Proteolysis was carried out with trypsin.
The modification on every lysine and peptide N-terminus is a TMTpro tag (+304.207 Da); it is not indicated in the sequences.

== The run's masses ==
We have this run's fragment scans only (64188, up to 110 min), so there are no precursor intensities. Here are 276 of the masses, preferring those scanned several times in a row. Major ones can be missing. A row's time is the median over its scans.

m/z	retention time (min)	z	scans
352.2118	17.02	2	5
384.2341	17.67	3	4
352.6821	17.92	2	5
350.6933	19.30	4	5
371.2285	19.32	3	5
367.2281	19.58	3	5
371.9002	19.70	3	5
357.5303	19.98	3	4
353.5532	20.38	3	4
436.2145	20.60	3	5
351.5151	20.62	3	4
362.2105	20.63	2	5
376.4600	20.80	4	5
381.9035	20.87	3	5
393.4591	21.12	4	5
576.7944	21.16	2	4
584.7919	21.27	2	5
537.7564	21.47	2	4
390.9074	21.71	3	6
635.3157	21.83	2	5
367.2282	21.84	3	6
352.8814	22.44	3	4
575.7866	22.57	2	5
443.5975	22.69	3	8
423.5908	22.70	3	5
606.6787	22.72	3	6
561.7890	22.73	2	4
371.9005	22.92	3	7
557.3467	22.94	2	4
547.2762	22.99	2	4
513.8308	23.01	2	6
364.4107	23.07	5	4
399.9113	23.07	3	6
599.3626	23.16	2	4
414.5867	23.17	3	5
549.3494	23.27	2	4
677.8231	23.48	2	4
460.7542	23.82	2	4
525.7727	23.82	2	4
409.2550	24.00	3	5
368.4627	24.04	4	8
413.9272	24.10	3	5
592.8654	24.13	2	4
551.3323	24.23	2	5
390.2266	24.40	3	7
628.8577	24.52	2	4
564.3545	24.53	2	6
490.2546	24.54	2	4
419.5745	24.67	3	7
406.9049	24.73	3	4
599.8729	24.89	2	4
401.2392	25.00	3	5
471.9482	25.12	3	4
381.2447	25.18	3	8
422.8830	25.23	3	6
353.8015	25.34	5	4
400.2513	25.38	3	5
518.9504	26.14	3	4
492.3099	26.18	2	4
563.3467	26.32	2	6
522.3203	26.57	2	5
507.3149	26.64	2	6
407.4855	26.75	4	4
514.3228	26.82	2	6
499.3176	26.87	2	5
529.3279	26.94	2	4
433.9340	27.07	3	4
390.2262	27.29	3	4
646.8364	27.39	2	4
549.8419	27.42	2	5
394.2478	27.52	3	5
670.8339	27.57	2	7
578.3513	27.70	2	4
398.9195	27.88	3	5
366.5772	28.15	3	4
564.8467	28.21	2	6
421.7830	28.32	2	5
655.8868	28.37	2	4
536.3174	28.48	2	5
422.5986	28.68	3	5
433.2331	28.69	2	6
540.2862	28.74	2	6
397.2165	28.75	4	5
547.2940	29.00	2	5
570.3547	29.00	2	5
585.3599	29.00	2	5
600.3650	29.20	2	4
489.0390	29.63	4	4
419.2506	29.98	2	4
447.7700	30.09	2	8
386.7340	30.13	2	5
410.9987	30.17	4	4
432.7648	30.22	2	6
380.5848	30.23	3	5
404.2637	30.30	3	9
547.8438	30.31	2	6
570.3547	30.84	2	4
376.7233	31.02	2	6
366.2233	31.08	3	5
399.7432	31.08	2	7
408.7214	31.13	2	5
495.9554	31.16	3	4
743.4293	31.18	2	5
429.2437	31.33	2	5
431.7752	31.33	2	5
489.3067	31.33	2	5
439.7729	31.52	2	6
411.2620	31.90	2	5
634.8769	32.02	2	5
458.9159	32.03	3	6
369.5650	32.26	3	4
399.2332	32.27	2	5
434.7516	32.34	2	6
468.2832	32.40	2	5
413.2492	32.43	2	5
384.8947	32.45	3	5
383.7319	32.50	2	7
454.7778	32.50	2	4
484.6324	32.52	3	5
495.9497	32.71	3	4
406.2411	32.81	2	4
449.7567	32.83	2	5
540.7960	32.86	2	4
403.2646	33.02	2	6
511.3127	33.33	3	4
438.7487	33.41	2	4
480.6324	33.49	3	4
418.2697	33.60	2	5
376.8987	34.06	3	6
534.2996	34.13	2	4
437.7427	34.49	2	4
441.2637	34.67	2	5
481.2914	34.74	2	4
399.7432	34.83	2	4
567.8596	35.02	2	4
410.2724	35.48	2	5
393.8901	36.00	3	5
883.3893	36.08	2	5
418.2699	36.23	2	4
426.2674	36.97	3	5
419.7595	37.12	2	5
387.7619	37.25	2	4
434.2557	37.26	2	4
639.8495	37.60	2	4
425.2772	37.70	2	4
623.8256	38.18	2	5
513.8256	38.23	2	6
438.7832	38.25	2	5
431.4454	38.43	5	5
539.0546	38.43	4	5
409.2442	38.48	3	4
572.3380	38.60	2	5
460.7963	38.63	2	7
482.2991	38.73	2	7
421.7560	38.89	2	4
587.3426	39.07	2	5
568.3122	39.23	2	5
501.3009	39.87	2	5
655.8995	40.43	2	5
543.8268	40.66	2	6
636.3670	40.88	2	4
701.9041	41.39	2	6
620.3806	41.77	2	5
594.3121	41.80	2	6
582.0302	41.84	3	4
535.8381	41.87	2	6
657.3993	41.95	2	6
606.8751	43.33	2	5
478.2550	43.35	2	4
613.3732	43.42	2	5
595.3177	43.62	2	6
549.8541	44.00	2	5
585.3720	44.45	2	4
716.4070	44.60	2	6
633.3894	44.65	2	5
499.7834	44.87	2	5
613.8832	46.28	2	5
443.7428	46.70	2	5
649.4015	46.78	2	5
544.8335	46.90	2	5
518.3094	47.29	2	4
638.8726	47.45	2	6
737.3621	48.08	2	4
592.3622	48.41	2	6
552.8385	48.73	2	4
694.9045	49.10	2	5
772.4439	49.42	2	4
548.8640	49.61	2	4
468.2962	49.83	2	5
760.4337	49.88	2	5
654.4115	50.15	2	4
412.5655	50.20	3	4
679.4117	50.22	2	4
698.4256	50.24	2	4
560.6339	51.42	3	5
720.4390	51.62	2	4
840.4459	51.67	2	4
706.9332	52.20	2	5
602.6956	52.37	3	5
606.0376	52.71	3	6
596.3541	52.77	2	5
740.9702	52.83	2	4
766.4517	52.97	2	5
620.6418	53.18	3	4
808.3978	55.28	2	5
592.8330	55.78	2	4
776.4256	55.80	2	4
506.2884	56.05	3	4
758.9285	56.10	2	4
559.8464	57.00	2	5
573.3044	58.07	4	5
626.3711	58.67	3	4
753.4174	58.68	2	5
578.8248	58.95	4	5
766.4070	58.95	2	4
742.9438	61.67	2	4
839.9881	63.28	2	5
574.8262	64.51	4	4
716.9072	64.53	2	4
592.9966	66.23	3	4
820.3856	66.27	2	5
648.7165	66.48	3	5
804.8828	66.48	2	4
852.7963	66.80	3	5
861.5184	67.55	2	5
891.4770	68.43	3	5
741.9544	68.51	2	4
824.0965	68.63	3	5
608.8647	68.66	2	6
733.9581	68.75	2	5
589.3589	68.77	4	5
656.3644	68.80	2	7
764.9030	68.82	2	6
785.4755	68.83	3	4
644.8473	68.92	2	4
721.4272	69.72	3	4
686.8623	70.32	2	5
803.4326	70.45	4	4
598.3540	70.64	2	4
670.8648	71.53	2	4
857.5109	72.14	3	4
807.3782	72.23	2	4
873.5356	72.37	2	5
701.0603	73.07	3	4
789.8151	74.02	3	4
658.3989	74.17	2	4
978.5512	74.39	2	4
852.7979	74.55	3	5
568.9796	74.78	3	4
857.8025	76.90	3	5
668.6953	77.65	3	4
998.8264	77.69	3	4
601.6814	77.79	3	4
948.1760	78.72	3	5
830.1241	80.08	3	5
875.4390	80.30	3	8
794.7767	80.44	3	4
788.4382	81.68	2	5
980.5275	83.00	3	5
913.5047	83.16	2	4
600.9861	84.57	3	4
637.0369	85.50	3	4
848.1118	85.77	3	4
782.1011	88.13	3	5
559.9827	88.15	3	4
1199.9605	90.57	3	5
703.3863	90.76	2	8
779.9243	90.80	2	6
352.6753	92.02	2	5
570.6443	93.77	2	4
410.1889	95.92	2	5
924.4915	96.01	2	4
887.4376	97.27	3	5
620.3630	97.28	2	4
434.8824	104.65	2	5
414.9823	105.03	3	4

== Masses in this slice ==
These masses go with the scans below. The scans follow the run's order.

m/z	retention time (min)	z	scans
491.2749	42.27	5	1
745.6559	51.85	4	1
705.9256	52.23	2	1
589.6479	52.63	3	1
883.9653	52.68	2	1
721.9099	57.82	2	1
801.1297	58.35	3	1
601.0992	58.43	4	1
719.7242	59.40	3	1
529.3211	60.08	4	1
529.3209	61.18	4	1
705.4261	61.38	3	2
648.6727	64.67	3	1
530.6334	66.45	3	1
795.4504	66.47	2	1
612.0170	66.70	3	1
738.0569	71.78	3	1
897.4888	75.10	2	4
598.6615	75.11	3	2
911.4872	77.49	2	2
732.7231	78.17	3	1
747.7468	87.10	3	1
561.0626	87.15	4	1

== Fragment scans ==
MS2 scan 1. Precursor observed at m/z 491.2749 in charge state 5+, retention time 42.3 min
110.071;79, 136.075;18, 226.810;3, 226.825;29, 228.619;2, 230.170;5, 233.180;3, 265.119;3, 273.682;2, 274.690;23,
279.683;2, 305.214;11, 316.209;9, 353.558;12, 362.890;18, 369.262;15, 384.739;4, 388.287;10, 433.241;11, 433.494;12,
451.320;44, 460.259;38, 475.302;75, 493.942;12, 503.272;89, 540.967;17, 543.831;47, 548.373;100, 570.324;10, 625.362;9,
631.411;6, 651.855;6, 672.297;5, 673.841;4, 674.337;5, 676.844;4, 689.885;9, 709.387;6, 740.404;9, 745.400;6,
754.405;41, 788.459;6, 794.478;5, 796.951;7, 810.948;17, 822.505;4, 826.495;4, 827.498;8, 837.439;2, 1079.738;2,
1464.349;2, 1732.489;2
Matches: {"KPDHYEEIHM[Oxidation]PK": "99%"}
Fragment annotation: 548.373 -> y2, 503.272 -> b7+++, 110.071 -> imm H, 475.302 -> b3++, 543.831 -> b4++, 451.320 -> y1, 754.405 -> b7++, 460.259 -> b6+++, 274.690 -> y2++, 136.075 -> imm Y, 362.890 -> b4+++, 540.967 -> b8+++, 810.948 -> b8++, 369.262 -> b1++, 305.214 -> intact tag, 625.362 -> b5++, 689.885 -> b6++, 745.400 -> b7-H2O++, 631.411 -> y3-CH4SO

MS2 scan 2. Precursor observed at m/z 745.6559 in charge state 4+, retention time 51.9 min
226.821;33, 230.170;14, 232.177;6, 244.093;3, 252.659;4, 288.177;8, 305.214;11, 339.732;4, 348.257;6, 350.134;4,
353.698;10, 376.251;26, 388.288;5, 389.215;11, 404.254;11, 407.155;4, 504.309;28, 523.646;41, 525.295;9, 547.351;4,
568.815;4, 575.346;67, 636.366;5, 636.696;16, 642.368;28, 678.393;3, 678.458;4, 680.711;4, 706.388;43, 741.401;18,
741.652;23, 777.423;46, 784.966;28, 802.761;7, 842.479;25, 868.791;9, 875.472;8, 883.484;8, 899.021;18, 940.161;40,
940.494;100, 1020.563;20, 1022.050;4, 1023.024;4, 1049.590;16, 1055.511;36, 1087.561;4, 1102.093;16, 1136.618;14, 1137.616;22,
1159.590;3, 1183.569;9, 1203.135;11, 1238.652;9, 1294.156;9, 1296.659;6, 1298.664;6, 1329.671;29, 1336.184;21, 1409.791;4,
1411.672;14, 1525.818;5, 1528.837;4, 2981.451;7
Matches: {"AQAMAYDQIDKSP[Oxidation]EEKAR": "99%"}
Fragment annotation: 940.494 -> b6, 575.346 -> b3, 777.423 -> b5, 706.388 -> b4, 523.646 -> y8+++, 1055.511 -> b7, 226.821 -> y3+++, 504.309 -> b2, 642.368 -> y11+++, 784.966 -> y8++, 376.251 -> b1, 842.479 -> y9++, 741.652 -> precursor-NH3++++ isotope, 1137.616 -> y14++, 1020.563 -> y12++, 741.401 -> precursor-NH3++++, 899.021 -> y10++, 1102.093 -> y13++, 1049.590 -> y6, 1411.672 -> b10, 1136.618 -> y7, 305.214 -> intact tag, 1203.135 -> y15++, 404.254 -> y4++, 868.791 -> y17+++, 1183.569 -> b8, 1294.156 -> y17-NH3++, 525.295 -> y6++, 1238.652 -> y16++, 348.257 -> a1, 1296.659 -> b9, 547.351 -> a3, 568.815 -> y7++, 350.134 -> AYD internal, 678.458 -> y3, 339.732 -> y3++, 680.711 -> y12+++, 407.155 -> YDQ internal, 678.393 -> a4, 244.093 -> DQ internal

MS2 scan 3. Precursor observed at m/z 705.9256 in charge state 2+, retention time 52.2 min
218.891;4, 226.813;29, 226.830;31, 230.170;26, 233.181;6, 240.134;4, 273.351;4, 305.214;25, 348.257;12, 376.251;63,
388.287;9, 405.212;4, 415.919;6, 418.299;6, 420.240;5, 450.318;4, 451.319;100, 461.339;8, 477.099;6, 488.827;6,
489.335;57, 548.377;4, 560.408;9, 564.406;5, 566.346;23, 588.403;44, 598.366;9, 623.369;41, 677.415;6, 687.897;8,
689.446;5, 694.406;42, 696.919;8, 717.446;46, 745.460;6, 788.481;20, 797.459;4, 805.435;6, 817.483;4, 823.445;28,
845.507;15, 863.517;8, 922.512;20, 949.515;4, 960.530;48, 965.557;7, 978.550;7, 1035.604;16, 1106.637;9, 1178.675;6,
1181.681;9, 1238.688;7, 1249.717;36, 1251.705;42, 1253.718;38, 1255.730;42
Matches: {"ALVEAGN[Deamidated]K": "99%"}
Fragment annotation: 451.319 -> y1, 376.251 -> b1, 489.335 -> b2, 960.530 -> b7, 717.446 -> b4, 588.403 -> b3, 694.406 -> y4, 623.369 -> y3, 823.445 -> y5, 305.214 -> intact tag, 566.346 -> y2, 922.512 -> y6, 788.481 -> b5, 1035.604 -> y7, 845.507 -> b6, 348.257 -> a1, 560.408 -> a3, 696.919 -> precursor-H2O++, 461.339 -> a2, 805.435 -> y5-H2O, 689.446 -> a4

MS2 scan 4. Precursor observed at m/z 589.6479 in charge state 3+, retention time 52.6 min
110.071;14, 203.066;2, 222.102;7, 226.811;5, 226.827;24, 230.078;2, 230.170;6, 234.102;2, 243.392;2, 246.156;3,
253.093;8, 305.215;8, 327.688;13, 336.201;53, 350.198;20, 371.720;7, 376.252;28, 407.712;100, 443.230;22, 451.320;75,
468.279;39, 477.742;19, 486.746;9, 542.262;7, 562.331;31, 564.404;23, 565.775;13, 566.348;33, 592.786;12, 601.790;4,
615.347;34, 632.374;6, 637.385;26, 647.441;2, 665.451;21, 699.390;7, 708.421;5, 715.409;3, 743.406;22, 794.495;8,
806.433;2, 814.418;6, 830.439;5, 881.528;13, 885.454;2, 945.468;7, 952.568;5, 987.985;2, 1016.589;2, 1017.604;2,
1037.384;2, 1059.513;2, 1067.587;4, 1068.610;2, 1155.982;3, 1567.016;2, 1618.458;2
Matches: {"YFQSDNAADK": "90%"}
Fragment annotation: 451.320 -> y1, 468.279 -> b1, 615.347 -> b2, 566.348 -> y2, 637.385 -> y3, 743.406 -> b3, 305.215 -> intact tag, 945.468 -> b5, 830.439 -> b4, 708.421 -> y4, 715.409 -> a3, 1059.513 -> b6
Likely co-fragmented peptide: AWHDASETIK (3+, m/z 589.33): 562.331 -> b2, 564.404 -> y2, 665.451 -> y3, 699.390 -> b3, 794.495 -> y4, 814.418 -> b4, 881.528 -> y5, 885.454 -> b5, 952.568 -> y6, 1067.587 -> y7

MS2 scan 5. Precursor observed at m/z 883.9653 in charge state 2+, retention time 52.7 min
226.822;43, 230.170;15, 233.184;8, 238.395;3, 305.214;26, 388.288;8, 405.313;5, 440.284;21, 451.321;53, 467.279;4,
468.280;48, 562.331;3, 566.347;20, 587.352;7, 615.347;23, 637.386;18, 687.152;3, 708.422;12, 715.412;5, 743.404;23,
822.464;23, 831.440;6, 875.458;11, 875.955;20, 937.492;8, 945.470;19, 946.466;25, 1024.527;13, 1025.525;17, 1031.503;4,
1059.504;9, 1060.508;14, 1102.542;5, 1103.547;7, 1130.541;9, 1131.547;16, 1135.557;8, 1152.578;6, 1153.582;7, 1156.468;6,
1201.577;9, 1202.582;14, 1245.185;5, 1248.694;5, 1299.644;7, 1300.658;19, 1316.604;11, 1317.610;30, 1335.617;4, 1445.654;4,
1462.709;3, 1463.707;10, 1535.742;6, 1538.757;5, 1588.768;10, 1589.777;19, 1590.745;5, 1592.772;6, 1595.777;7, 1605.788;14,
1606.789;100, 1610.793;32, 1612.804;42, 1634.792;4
Same neutral mass as scan 4, at another charge and at about the same time. Shared peaks include scan 4's b2, b3, b5, b6, y1, y2, y3 and y4.
Matches: {"YFQSDNAADK": "99%"}
Fragment annotation: 451.321 -> y1, 468.280 -> b1, 305.214 -> intact tag, 615.347 -> b2, 822.464 -> y5, 743.404 -> b3, 440.284 -> a1, 566.347 -> y2, 875.955 -> precursor-NH3++ isotope, 945.470 -> b5, 637.386 -> y3, 1025.525 -> y7 isotope, 1024.527 -> y7, 708.422 -> y4, 1316.604 -> b9, 875.458 -> precursor-NH3++, 1059.504 -> b6, 1130.541 -> b7, 1201.577 -> b8, 1135.557 -> y8-NH3, 937.492 -> y6, 587.352 -> a2, 1153.582 -> y8 isotope, 1299.644 -> y9, 1152.578 -> y8, 715.412 -> a3

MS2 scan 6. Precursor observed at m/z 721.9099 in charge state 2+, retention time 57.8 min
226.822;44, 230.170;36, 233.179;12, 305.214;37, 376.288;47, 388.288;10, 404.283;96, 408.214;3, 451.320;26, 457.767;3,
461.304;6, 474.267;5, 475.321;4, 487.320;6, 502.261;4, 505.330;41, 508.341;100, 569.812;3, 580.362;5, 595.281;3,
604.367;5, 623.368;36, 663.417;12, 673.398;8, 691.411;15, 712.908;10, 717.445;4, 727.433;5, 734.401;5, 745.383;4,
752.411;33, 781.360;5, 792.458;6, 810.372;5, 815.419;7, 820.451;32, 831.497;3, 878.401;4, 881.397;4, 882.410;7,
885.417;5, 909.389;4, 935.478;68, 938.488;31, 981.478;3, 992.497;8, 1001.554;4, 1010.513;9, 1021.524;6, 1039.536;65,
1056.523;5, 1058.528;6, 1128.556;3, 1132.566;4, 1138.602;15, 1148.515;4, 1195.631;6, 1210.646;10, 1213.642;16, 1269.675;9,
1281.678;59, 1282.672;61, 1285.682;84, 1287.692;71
Matches: {"VTWEDGK": "99%"}
Fragment annotation: 508.341 -> y2, 404.283 -> b1, 935.478 -> b5, 1039.536 -> y6, 376.288 -> a1, 505.330 -> b2, 305.214 -> intact tag, 623.368 -> y3, 752.411 -> y4, 820.451 -> b4, 938.488 -> y5, 451.320 -> y1, 691.411 -> b3, 663.417 -> a3, 712.908 -> precursor-H2O++, 673.398 -> b3-H2O, 992.497 -> b6, 487.320 -> b2-H2O, 1021.524 -> y6-H2O, 792.458 -> a4, 734.401 -> y4-H2O

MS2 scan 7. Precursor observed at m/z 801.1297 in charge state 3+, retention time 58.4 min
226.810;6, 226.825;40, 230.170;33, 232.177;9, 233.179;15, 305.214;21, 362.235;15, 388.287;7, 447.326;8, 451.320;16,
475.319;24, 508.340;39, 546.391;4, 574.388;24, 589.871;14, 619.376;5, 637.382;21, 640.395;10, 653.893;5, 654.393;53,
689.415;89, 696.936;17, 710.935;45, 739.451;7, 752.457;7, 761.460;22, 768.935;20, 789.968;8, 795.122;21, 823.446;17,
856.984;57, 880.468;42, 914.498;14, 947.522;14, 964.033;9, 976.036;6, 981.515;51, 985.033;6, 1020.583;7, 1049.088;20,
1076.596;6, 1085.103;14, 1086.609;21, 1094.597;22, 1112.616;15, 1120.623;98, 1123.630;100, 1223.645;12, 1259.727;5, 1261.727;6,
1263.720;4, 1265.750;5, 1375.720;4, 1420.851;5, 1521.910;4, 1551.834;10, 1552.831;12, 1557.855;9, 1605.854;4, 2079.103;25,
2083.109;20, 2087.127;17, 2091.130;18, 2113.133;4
Matches: {"GLVDGKEITGGEEGK": "99%"}
Fragment annotation: 689.415 -> b4, 856.984 -> y11++, 654.393 -> b7++, 981.515 -> y7, 710.935 -> b8++, 880.468 -> y6, 508.340 -> y2, 574.388 -> b3, 475.319 -> b2, 1094.597 -> y8, 761.460 -> b9++, 637.382 -> y3, 305.214 -> intact tag, 795.122 -> precursor-H2O+++, 823.446 -> y5, 451.320 -> y1, 362.235 -> b1, 589.871 -> b6++, 947.522 -> b13++, 914.498 -> y12++, 1223.645 -> y9, 964.033 -> y13++, 789.968 -> b10++, 447.326 -> a2, 1020.583 -> y14++, 752.457 -> b9-H2O++, 1076.596 -> y8-H2O, 976.036 -> b14++, 619.376 -> y3-H2O, 1420.851 -> b8, 546.391 -> a3, 1521.910 -> b9

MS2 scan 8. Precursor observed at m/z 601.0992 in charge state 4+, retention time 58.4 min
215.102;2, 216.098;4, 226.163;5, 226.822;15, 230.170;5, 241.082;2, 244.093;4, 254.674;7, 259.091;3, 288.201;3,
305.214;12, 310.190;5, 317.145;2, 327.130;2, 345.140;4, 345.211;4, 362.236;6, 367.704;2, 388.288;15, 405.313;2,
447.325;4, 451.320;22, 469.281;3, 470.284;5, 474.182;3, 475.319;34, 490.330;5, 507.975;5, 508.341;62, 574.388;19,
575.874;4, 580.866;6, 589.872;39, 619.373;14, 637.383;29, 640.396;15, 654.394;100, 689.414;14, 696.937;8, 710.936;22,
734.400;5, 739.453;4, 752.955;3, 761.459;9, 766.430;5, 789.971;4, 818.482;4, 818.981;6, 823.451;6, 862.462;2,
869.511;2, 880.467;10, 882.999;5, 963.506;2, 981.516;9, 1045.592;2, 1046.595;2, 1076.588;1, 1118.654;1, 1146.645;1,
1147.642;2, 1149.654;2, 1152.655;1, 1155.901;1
Same neutral mass as scan 7, in a different charge state and at about the same time. Shared peaks include that scan's b9++, b10++, y1, y2, y3, y5, y6 and y7.
Matches: {"GLVDGKEITGGEEGK": "99%"}
Fragment annotation: 654.394 -> b7++, 508.341 -> y2, 589.872 -> b6++, 475.319 -> b2, 637.383 -> y3, 710.936 -> b8++, 451.320 -> y1, 574.388 -> b3, 619.373 -> y3-H2O, 689.414 -> b4, 305.214 -> intact tag, 880.467 -> y6, 981.516 -> y7, 761.459 -> b9++, 254.674 -> y2++, 362.236 -> b1, 580.866 -> b6-H2O++, 818.981 -> b11++ isotope, 823.451 -> y5, 734.400 -> DGKE internal, 310.190 -> y3-H2O++, 490.330 -> y2-H2O, 882.999 -> b12++, 226.163 -> y1++, 766.430 -> y4, 818.482 -> b11++, 216.098 -> TGG internal, 244.093 -> GGE internal, 789.971 -> b10++, 447.325 -> a2, 345.140 -> TGGE internal, 259.091 -> EE internal, 963.506 -> y7-H2O, 215.102 -> VD internal, 241.082 -> EE-H2O internal, 862.462 -> y6-H2O, 1076.588 -> y8-H2O

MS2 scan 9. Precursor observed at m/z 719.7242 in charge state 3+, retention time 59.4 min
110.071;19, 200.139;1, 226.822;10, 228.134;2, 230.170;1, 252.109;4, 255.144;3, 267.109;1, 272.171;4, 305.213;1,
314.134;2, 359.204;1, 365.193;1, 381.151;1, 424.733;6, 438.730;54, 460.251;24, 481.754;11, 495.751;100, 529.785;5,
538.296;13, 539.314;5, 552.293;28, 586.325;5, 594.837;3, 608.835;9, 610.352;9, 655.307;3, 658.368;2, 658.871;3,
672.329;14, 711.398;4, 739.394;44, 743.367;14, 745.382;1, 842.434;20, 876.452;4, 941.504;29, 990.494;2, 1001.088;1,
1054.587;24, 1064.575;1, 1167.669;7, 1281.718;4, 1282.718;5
Matches: {"YAAEHNIIVVAPDTSPR": "99%"}
Fragment annotation: 495.751 -> b6++, 438.730 -> b5++, 739.394 -> b4, 941.504 -> y9, 552.293 -> b7++, 1054.587 -> y10, 460.251 -> y4, 842.434 -> y8, 110.071 -> imm H, 743.367 -> y7, 672.329 -> y6, 610.352 -> b3, 608.835 -> b8++, 1167.669 -> y11, 539.314 -> b2, 1282.718 -> y12 isotope, 252.109 -> HN internal, 876.452 -> b5, 711.398 -> a4, 1281.718 -> y12, 272.171 -> y2, 255.144 -> y2-NH3, 655.307 -> y6-NH3, 658.871 -> b9++ isotope, 658.368 -> b9++, 314.134 -> PDT internal, 990.494 -> b6, 228.134 -> NI internal, 359.204 -> y3, 200.139 -> NI-CO internal, 305.213 -> intact tag, 365.193 -> HNI internal, 381.151 -> EHN internal, 267.109 -> EH internal

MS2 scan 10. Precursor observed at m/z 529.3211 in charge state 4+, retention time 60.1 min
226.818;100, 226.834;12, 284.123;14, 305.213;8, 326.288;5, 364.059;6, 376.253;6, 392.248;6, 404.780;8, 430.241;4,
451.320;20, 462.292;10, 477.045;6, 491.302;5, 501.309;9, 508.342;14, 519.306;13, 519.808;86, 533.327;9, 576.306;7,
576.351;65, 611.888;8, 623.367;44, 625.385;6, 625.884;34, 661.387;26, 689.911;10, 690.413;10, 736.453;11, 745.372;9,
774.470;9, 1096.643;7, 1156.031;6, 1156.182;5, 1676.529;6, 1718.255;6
Matches: {"AKDDLVQIDGK": "99%"}
Fragment annotation: 519.808 -> b4++, 576.351 -> b5++, 623.367 -> y3, 625.884 -> b6++, 451.320 -> y1, 508.342 -> y2, 736.453 -> y4, 462.292 -> b3++, 690.413 -> b7++ isotope, 689.911 -> b7++, 305.213 -> intact tag, 404.780 -> b2++, 376.253 -> b1

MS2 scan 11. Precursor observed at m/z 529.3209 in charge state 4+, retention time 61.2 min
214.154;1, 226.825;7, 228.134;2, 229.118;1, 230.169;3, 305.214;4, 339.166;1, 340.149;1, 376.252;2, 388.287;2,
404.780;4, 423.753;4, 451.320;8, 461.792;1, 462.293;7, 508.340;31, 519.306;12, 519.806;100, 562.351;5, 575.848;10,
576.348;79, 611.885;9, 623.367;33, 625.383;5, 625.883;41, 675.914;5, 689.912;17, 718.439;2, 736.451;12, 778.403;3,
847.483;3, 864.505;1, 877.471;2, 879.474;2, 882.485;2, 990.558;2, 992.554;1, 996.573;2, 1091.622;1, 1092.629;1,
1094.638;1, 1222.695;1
Same precursor as scan 10. Recurring here: scan 10's b4++, b5++, b6++, b7++, y1, y2, y3 and y4.
Matches: {"AKDDLVQIDGK": "99%"}
Fragment annotation: 519.806 -> b4++, 576.348 -> b5++, 625.883 -> b6++, 623.367 -> y3, 508.340 -> y2, 689.912 -> b7++, 736.451 -> y4, 451.320 -> y1, 462.293 -> b3++, 404.780 -> b2++, 423.753 -> y5-H2O++, 305.214 -> intact tag, 847.483 -> y5-NH3, 376.252 -> b1, 228.134 -> VQ internal, 718.439 -> y4-H2O, 864.505 -> y5, 229.118 -> DL internal

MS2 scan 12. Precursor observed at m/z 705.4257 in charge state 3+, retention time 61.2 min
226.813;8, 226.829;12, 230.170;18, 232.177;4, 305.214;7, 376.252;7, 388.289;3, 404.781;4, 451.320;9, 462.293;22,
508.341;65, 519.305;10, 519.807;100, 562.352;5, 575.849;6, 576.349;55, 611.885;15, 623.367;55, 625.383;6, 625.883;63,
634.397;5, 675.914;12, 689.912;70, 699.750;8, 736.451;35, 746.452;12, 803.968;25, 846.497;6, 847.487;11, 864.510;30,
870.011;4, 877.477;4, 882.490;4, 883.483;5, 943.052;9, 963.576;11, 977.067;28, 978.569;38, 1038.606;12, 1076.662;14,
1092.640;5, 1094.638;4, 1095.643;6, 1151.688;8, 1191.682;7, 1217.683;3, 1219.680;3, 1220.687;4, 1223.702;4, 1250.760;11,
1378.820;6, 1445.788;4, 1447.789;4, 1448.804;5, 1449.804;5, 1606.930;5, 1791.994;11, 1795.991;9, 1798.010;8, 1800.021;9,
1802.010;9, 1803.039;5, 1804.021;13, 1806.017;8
The same neutral mass as scan 10, in a different charge state. The peaks in common include scan 10's b4++, b5++, b6++, b7++, y1, y2, y3 and y4.
Matches: {"AKDDLVQIDGK": "99%"}
Fragment annotation: 519.807 -> b4++, 689.912 -> b7++, 508.341 -> y2, 625.883 -> b6++, 623.367 -> y3, 576.349 -> b5++, 736.451 -> y4, 864.510 -> y5, 803.968 -> b9++, 462.293 -> b3++, 1076.662 -> y7, 746.452 -> b8++, 1038.606 -> b4, 847.487 -> y5-NH3, 1250.760 -> b6, 963.576 -> y6, 451.320 -> y1, 1151.688 -> b5, 699.750 -> precursor-NH3+++, 376.252 -> b1, 305.214 -> intact tag, 1191.682 -> y8, 1378.820 -> b7, 846.497 -> y5-H2O, 1606.930 -> b9, 870.011 -> y10++, 404.781 -> b2++

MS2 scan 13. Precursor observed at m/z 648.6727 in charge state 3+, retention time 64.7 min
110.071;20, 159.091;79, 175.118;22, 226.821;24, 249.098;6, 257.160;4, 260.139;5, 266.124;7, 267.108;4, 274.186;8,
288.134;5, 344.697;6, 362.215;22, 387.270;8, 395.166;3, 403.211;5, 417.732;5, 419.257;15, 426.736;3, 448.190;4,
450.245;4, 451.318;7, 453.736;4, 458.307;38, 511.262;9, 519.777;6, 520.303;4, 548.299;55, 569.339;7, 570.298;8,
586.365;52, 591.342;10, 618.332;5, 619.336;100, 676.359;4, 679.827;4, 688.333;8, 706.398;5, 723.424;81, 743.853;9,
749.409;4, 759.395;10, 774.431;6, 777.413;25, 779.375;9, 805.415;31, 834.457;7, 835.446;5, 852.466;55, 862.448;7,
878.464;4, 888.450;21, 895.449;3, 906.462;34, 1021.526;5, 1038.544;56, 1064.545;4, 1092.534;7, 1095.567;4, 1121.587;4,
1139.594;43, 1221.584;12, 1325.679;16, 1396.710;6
Matches: {"NEAWTWEHQALVR": "99%"}
Fragment annotation: 619.336 -> b3, 723.424 -> y6, 159.091 -> imm W, 1038.544 -> y8, 852.466 -> y7, 548.299 -> b2, 586.365 -> y5, 1139.594 -> y9, 458.307 -> y4, 906.462 -> b5, 805.415 -> b4, 362.215 -> y6++, 175.118 -> y1, 888.450 -> b5-H2O, 110.071 -> imm H, 1325.679 -> y10, 419.257 -> b1, 1221.584 -> b7, 591.342 -> a3, 779.375 -> b10++, 743.853 -> b9++, 511.262 -> y8-NH3++, 274.186 -> y2, 387.270 -> y3, 570.298 -> y9++, 834.457 -> y7-H2O, 1092.534 -> b6, 266.124 -> HQ internal, 569.339 -> y5-NH3, 519.777 -> y8++, 249.098 -> EH-H2O internal, 1396.710 -> y11, 288.134 -> WT internal, 1021.526 -> y8-NH3, 706.398 -> y6-NH3, 260.139 -> WT-CO internal, 417.732 -> y7-H2O++, 835.446 -> y7-NH3, 679.827 -> b8++, 520.303 -> a2, 267.108 -> EH internal, 450.245 -> HQAL internal, 257.160 -> y2-NH3, 1121.587 -> y9-H2O, 878.464 -> a5, 1064.545 -> a6, 395.166 -> EHQ internal, 426.736 -> y7++

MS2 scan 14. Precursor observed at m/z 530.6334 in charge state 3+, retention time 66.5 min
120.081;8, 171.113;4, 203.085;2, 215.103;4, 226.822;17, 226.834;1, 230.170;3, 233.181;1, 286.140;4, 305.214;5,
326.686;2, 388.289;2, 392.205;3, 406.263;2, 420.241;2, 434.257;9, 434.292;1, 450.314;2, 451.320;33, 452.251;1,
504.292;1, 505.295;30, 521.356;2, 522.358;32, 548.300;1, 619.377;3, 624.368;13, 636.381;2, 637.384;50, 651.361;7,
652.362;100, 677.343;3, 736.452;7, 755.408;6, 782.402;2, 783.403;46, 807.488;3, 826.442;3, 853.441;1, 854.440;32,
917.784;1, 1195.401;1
Matches: {"EAFMAVDAK": "99%"}
Fragment annotation: 652.362 -> b3, 637.384 -> y3, 783.403 -> b4, 451.320 -> y1, 522.358 -> y2, 854.440 -> b5, 505.295 -> b2, 624.368 -> a3, 434.257 -> b1, 120.081 -> imm F, 736.452 -> y4, 755.408 -> a4, 305.214 -> intact tag, 215.103 -> VD internal, 171.113 -> AV internal, 286.140 -> AVD internal, 826.442 -> a5, 619.377 -> y3-H2O, 807.488 -> y5, 406.263 -> a1, 203.085 -> MA internal, 434.292 -> y1-NH3

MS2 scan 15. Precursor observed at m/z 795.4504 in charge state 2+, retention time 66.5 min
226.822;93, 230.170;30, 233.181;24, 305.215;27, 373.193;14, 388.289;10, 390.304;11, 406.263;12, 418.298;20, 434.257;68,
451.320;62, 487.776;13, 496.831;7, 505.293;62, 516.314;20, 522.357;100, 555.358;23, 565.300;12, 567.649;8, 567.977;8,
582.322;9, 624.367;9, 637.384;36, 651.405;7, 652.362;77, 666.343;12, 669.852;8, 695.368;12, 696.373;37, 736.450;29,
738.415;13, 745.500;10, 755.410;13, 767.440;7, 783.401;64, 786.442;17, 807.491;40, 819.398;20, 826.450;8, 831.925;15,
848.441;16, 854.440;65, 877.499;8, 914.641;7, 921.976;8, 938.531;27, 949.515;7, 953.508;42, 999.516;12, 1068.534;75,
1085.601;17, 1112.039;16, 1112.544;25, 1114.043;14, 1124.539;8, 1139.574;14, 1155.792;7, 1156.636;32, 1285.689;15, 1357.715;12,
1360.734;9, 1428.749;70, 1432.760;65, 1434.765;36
The same neutral mass as scan 14, at another charge and at about the same time. The peaks in common include scan 14's b3, b4, b5, y1, y2, y3, y4 and y5.
Matches: {"EAFMAVDAK": "90%"}
Fragment annotation: 522.357 -> y2, 652.362 -> b3, 1068.534 -> b7, 434.257 -> b1, 854.440 -> b5, 783.401 -> b4, 505.293 -> b2, 451.320 -> y1, 953.508 -> b6, 807.491 -> y5, 637.384 -> y3, 1156.636 -> y8, 736.450 -> y4, 938.531 -> y6, 305.215 -> intact tag, 786.442 -> precursor-H2O++, 1085.601 -> y7, 1139.574 -> b8, 755.410 -> a4, 406.263 -> a1, 624.367 -> a3, 826.450 -> a5

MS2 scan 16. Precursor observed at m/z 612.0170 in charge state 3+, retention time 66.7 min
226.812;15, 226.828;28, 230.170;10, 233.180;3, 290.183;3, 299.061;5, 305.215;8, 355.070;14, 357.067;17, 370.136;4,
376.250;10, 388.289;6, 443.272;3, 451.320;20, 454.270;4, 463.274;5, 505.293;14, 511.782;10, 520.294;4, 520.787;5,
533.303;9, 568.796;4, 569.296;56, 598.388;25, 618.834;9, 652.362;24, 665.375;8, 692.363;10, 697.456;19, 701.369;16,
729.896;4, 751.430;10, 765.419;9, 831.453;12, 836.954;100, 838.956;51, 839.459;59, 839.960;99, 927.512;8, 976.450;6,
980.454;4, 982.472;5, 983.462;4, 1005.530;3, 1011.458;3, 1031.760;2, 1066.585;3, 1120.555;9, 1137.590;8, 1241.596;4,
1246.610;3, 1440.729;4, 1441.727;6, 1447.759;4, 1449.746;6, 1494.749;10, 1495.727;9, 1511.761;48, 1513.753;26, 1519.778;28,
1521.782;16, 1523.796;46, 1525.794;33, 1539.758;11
Matches: {"AEFVRDDVFK": "99%"}
Fragment annotation: 569.296 -> b7++, 598.388 -> y2, 652.362 -> b3, 451.320 -> y1, 697.456 -> y3, 505.293 -> b2, 751.430 -> b4, 376.250 -> b1, 692.363 -> b9++, 511.782 -> b6++, 1120.555 -> b7-NH3, 533.303 -> y6-H2O++, 618.834 -> b8++, 305.215 -> intact tag, 927.512 -> y5, 665.375 -> y8++, 1137.590 -> b7, 729.896 -> y9++, 454.270 -> b5++, 1066.585 -> y6-NH3, 1005.530 -> b6-NH3

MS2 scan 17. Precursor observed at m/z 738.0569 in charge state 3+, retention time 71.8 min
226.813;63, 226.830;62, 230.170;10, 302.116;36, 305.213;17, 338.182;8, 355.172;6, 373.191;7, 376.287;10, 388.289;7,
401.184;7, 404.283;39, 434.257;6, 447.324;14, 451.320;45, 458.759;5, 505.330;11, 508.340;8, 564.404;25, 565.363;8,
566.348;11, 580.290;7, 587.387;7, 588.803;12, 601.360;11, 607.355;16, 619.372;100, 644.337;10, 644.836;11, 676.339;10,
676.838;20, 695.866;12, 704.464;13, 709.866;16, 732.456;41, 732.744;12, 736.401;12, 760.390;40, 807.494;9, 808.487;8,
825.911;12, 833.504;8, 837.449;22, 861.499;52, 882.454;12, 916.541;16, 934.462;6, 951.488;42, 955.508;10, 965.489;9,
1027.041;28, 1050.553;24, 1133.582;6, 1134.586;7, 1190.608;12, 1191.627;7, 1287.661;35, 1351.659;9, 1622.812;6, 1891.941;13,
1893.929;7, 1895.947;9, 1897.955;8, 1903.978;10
Matches: {"VTNIEPGM[Oxidation]VNTEFSVVR": "99%"}
Fragment annotation: 619.372 -> b3, 861.499 -> b5, 951.488 -> y8, 732.456 -> b4, 404.283 -> b1, 302.116 -> PGM[Oxidation] internal, 1287.661 -> y12-CH4SO, 1050.553 -> y9, 837.449 -> y7, 305.213 -> intact tag, 607.355 -> y5, 704.464 -> a4, 736.401 -> y6, 1190.608 -> y11-CH4SO, 505.330 -> b2, 644.836 -> y12-CH4SO++ isotope, 601.360 -> b3-H2O, 376.287 -> a1, 676.339 -> y12++, 644.337 -> y12-CH4SO++, 1351.659 -> y12, 833.504 -> a5, 401.184 -> PGM[Oxidation]V internal, 934.462 -> y8-NH3

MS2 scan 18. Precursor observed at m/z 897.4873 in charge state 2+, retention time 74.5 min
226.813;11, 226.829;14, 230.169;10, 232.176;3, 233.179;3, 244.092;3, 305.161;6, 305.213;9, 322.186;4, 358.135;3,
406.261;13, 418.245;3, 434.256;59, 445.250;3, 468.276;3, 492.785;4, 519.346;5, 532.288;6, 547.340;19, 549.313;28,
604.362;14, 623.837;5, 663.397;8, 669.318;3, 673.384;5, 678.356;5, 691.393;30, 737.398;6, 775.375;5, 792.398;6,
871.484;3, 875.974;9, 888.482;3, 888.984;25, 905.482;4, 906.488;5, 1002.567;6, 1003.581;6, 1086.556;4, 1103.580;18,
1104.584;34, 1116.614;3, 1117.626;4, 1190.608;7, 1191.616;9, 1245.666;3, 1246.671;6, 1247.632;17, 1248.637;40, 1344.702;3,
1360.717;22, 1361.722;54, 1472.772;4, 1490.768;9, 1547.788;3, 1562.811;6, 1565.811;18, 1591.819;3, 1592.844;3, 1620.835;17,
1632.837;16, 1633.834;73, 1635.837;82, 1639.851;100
Matches: {"ELGSPTLNENLFR": "99%"}
Fragment annotation: 434.256 -> b1, 691.393 -> b4, 549.313 -> y4, 1360.717 -> y12, 547.340 -> b2, 1103.580 -> y9, 1247.632 -> y11, 604.362 -> b3, 406.261 -> a1, 1191.616 -> y10 isotope, 305.213 -> intact tag, 663.397 -> a4, 1190.608 -> y10, 792.398 -> y6, 532.288 -> y4-NH3, 305.161 -> y2-NH3, 1002.567 -> b7, 678.356 -> y5, 673.384 -> b4-H2O, 775.375 -> y6-NH3, 906.488 -> y7 isotope, 519.346 -> a2, 905.482 -> y7, 322.186 -> y2, 1117.626 -> b8 isotope, 1086.556 -> y9-NH3, 669.318 -> PTLNEN internal, 871.484 -> b6-H2O, 358.135 -> NEN internal, 1116.614 -> b8, 1245.666 -> b9, 418.245 -> y3-NH3, 888.482 -> precursor-H2O++

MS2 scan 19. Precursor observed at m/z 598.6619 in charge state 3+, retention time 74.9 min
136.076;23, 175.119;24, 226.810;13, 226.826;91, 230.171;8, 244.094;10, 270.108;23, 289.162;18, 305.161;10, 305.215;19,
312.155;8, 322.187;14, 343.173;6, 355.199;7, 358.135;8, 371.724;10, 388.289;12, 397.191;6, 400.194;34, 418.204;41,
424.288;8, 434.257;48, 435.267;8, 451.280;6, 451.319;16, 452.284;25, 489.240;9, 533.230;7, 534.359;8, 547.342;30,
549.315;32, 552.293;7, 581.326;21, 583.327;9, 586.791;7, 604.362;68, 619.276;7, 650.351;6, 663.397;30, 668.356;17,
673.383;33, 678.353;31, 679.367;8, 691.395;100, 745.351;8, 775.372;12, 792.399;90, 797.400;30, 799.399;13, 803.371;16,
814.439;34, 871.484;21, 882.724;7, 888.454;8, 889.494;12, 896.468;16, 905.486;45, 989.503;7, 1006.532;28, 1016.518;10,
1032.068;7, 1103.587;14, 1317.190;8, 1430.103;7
The same neutral mass as scan 18, in a different charge state and at about the same time. Recurring here: scan 18's b3, b4, y2, y4, y5, y6, y7 and y9.
Matches: {"ELGSPTLNENLFR": "99%"}
Fragment annotation: 691.395 -> b4, 792.399 -> y6, 604.362 -> b3, 434.257 -> b1, 905.486 -> y7, 673.383 -> b4-H2O, 549.315 -> y4, 678.353 -> y5, 663.397 -> a4, 547.342 -> b2, 1006.532 -> y8, 175.119 -> y1, 871.484 -> b6-H2O, 305.215 -> intact tag, 1103.587 -> y9, 322.187 -> y2, 889.494 -> b6, 775.372 -> y6-NH3, 305.161 -> y2-NH3, 244.094 -> NE internal, 435.267 -> y3, 358.135 -> NEN internal, 888.454 -> y7-NH3, 355.199 -> LGSP internal, 989.503 -> y8-NH3, 552.293 -> y9++

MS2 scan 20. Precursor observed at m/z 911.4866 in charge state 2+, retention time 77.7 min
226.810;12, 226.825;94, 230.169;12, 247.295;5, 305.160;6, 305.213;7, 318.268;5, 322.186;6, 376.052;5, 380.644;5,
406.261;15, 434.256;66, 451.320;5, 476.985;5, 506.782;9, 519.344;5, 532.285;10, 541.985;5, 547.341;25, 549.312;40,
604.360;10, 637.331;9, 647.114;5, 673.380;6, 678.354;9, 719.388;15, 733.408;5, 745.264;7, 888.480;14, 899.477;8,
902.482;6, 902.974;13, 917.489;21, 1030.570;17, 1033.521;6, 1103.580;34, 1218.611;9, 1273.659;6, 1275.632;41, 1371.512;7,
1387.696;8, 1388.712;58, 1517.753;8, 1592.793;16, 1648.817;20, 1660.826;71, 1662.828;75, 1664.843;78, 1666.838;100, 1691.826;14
Compared with scan 19, the neutral mass is about 27.99 Da heavier. Shared peaks include that scan's b1, b2, b3, y2, y4, y5 and y9. Moved by the same mass: that scan's b4 to 719.388, b6 to 917.489.
Matches: {"ELGS[Formyl]PTLNENLFR": "90%"}
Fragment annotation: 434.256 -> b1, 1388.712 -> y12, 1275.632 -> y11, 549.312 -> y4, 1103.580 -> y9, 547.341 -> b2, 917.489 -> b6, 1030.570 -> b7, 719.388 -> b4, 406.261 -> a1, 902.974 -> precursor-NH3++, 604.360 -> b3, 532.285 -> y4-NH3, 678.354 -> y5, 1218.611 -> y10, 899.477 -> b6-H2O, 1387.696 -> b10, 305.213 -> intact tag, 902.482 -> precursor-H2O++, 322.186 -> y2, 1273.659 -> b9, 305.160 -> y2-NH3, 519.344 -> a2

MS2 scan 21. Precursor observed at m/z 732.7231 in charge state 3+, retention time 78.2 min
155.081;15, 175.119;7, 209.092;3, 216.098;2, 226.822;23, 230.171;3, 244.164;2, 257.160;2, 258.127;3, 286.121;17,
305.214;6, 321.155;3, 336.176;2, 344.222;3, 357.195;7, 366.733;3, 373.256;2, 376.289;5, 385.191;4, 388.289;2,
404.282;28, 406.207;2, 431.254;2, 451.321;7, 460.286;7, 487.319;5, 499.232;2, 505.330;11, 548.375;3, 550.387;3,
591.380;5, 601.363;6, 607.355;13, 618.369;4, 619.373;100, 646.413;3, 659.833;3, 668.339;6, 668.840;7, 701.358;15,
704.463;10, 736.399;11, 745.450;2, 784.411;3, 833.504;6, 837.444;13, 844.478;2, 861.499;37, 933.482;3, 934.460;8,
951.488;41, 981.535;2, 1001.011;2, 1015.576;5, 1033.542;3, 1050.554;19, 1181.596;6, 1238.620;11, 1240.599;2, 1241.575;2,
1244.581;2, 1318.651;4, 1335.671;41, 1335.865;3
Against scan 17, the neutral mass is about 16.00 Da lighter. Shared peaks include scan 17's b2, b3, b5, y5, y6, y7, y8 and y9. Shifted by that mass, divided by the ion's charge: that scan's y12 to 1335.671, y12++ to 668.339.
Matches: {"VTNIEPGMVNTEFSVVR": "99%"}
Fragment annotation: 619.373 -> b3, 951.488 -> y8, 1335.671 -> y12, 861.499 -> b5, 404.282 -> b1, 1050.554 -> y9, 286.121 -> PGM internal, 155.081 -> PG internal, 607.355 -> y5, 837.444 -> y7, 736.399 -> y6, 1238.620 -> y11, 505.330 -> b2, 934.460 -> y8-NH3, 175.119 -> y1, 460.286 -> y4, 668.840 -> y12++ isotope, 601.363 -> b3-H2O, 668.339 -> y12++, 833.504 -> a5, 1181.596 -> y10, 305.214 -> intact tag, 1015.576 -> b7, 591.380 -> a3, 487.319 -> b2-H2O, 376.289 -> a1, 1318.651 -> y12-NH3, 385.191 -> PGMV internal, 933.482 -> y8-H2O, 499.232 -> PGMVN internal, 844.478 -> b5-NH3, 257.160 -> y2-NH3, 216.098 -> TN internal, 373.256 -> y3

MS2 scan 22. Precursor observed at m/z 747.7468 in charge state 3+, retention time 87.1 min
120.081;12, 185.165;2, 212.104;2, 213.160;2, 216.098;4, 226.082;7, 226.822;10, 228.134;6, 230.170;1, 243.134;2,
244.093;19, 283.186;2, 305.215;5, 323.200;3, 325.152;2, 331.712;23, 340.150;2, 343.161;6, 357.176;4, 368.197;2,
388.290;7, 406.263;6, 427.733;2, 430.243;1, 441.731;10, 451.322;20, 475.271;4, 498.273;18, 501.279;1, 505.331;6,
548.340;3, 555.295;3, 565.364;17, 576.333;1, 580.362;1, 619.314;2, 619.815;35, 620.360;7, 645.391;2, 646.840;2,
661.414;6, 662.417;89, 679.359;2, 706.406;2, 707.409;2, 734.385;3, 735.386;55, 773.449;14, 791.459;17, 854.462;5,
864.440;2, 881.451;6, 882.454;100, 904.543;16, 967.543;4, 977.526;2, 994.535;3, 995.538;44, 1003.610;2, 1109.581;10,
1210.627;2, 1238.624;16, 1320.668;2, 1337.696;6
Matches: {"TVDDFINEVIEPNK": "99%"}
Fragment annotation: 882.454 -> b5, 662.417 -> y3, 735.386 -> b4, 995.538 -> b6, 331.712 -> y3++, 451.322 -> y1, 244.093 -> NE internal, 565.364 -> y2, 791.459 -> y4, 1238.624 -> b8, 904.543 -> y5, 773.449 -> y4-H2O, 120.081 -> imm F, 1109.581 -> b7, 226.082 -> NE-H2O internal, 620.360 -> b3, 343.161 -> NEV internal, 228.134 -> IN internal, 1337.696 -> b9, 505.331 -> b2, 406.263 -> b1, 854.462 -> a5, 305.215 -> intact tag, 216.098 -> NE-CO internal, 357.176 -> INE internal, 967.543 -> a6, 323.200 -> y3-NH3++, 548.340 -> y2-NH3, 977.526 -> b6-H2O, 645.391 -> y3-NH3, 864.440 -> b5-H2O, 185.165 -> VI-CO internal, 1003.610 -> y6, 243.134 -> IE internal, 325.152 -> NEV-H2O internal, 212.104 -> PN internal, 283.186 -> y2++, 213.160 -> VI internal, 1210.627 -> a8, 1320.668 -> b9-NH3

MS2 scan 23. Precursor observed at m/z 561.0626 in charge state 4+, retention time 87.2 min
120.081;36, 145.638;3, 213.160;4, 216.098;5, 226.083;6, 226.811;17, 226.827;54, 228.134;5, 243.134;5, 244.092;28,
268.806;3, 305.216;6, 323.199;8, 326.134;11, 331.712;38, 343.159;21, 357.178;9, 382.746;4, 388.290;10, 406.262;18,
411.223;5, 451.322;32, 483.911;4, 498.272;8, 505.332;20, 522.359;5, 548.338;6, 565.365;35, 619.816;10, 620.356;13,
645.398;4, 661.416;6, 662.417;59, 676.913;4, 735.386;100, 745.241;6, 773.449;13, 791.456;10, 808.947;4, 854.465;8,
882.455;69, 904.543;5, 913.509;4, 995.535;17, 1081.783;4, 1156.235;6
Same neutral mass as scan 22, at another charge and at about the same time. The peaks in common include scan 22's b5, b6, y1, y2, y3, y3++, y4 and y5.
Matches: {"TVDDFINEVIEPNK": "99%"}
Fragment annotation: 735.386 -> b4, 882.455 -> b5, 662.417 -> y3, 331.712 -> y3++, 120.081 -> imm F, 565.365 -> y2, 451.322 -> y1, 244.092 -> NE internal, 343.159 -> NEV internal, 505.332 -> b2, 406.262 -> b1, 995.535 -> b6, 773.449 -> y4-H2O, 620.356 -> b3, 791.456 -> y4, 357.178 -> INE internal, 323.199 -> y3-NH3++, 305.216 -> intact tag, 548.338 -> y2-NH3, 226.083 -> NE-H2O internal, 904.543 -> y5, 216.098 -> NE-CO internal, 243.134 -> IE internal, 228.134 -> IN internal, 213.160 -> VI internal

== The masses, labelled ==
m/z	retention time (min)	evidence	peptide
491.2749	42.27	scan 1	KPDHYEEIHM[Oxidation]PK
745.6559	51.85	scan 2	AQAMAYDQIDKSP[Oxidation]EEKAR
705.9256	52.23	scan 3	ALVEAGN[Deamidated]K
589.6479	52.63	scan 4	YFQSDNAADK
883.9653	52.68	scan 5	YFQSDNAADK
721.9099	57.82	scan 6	VTWEDGK
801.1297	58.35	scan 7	GLVDGKEITGGEEGK
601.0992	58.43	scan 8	GLVDGKEITGGEEGK
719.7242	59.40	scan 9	YAAEHNIIVVAPDTSPR
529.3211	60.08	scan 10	AKDDLVQIDGK
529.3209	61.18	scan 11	AKDDLVQIDGK
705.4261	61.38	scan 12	AKDDLVQIDGK
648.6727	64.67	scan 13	NEAWTWEHQALVR
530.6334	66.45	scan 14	EAFMAVDAK
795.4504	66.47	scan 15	EAFMAVDAK
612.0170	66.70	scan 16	AEFVRDDVFK
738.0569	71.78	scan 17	VTNIEPGM[Oxidation]VNTEFSVVR
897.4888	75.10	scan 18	ELGSPTLNENLFR
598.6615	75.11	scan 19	ELGSPTLNENLFR
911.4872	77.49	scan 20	ELGS[Formyl]PTLNENLFR
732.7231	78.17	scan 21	VTNIEPGMVNTEFSVVR
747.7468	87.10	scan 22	TVDDFINEVIEPNK
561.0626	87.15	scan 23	TVDDFINEVIEPNK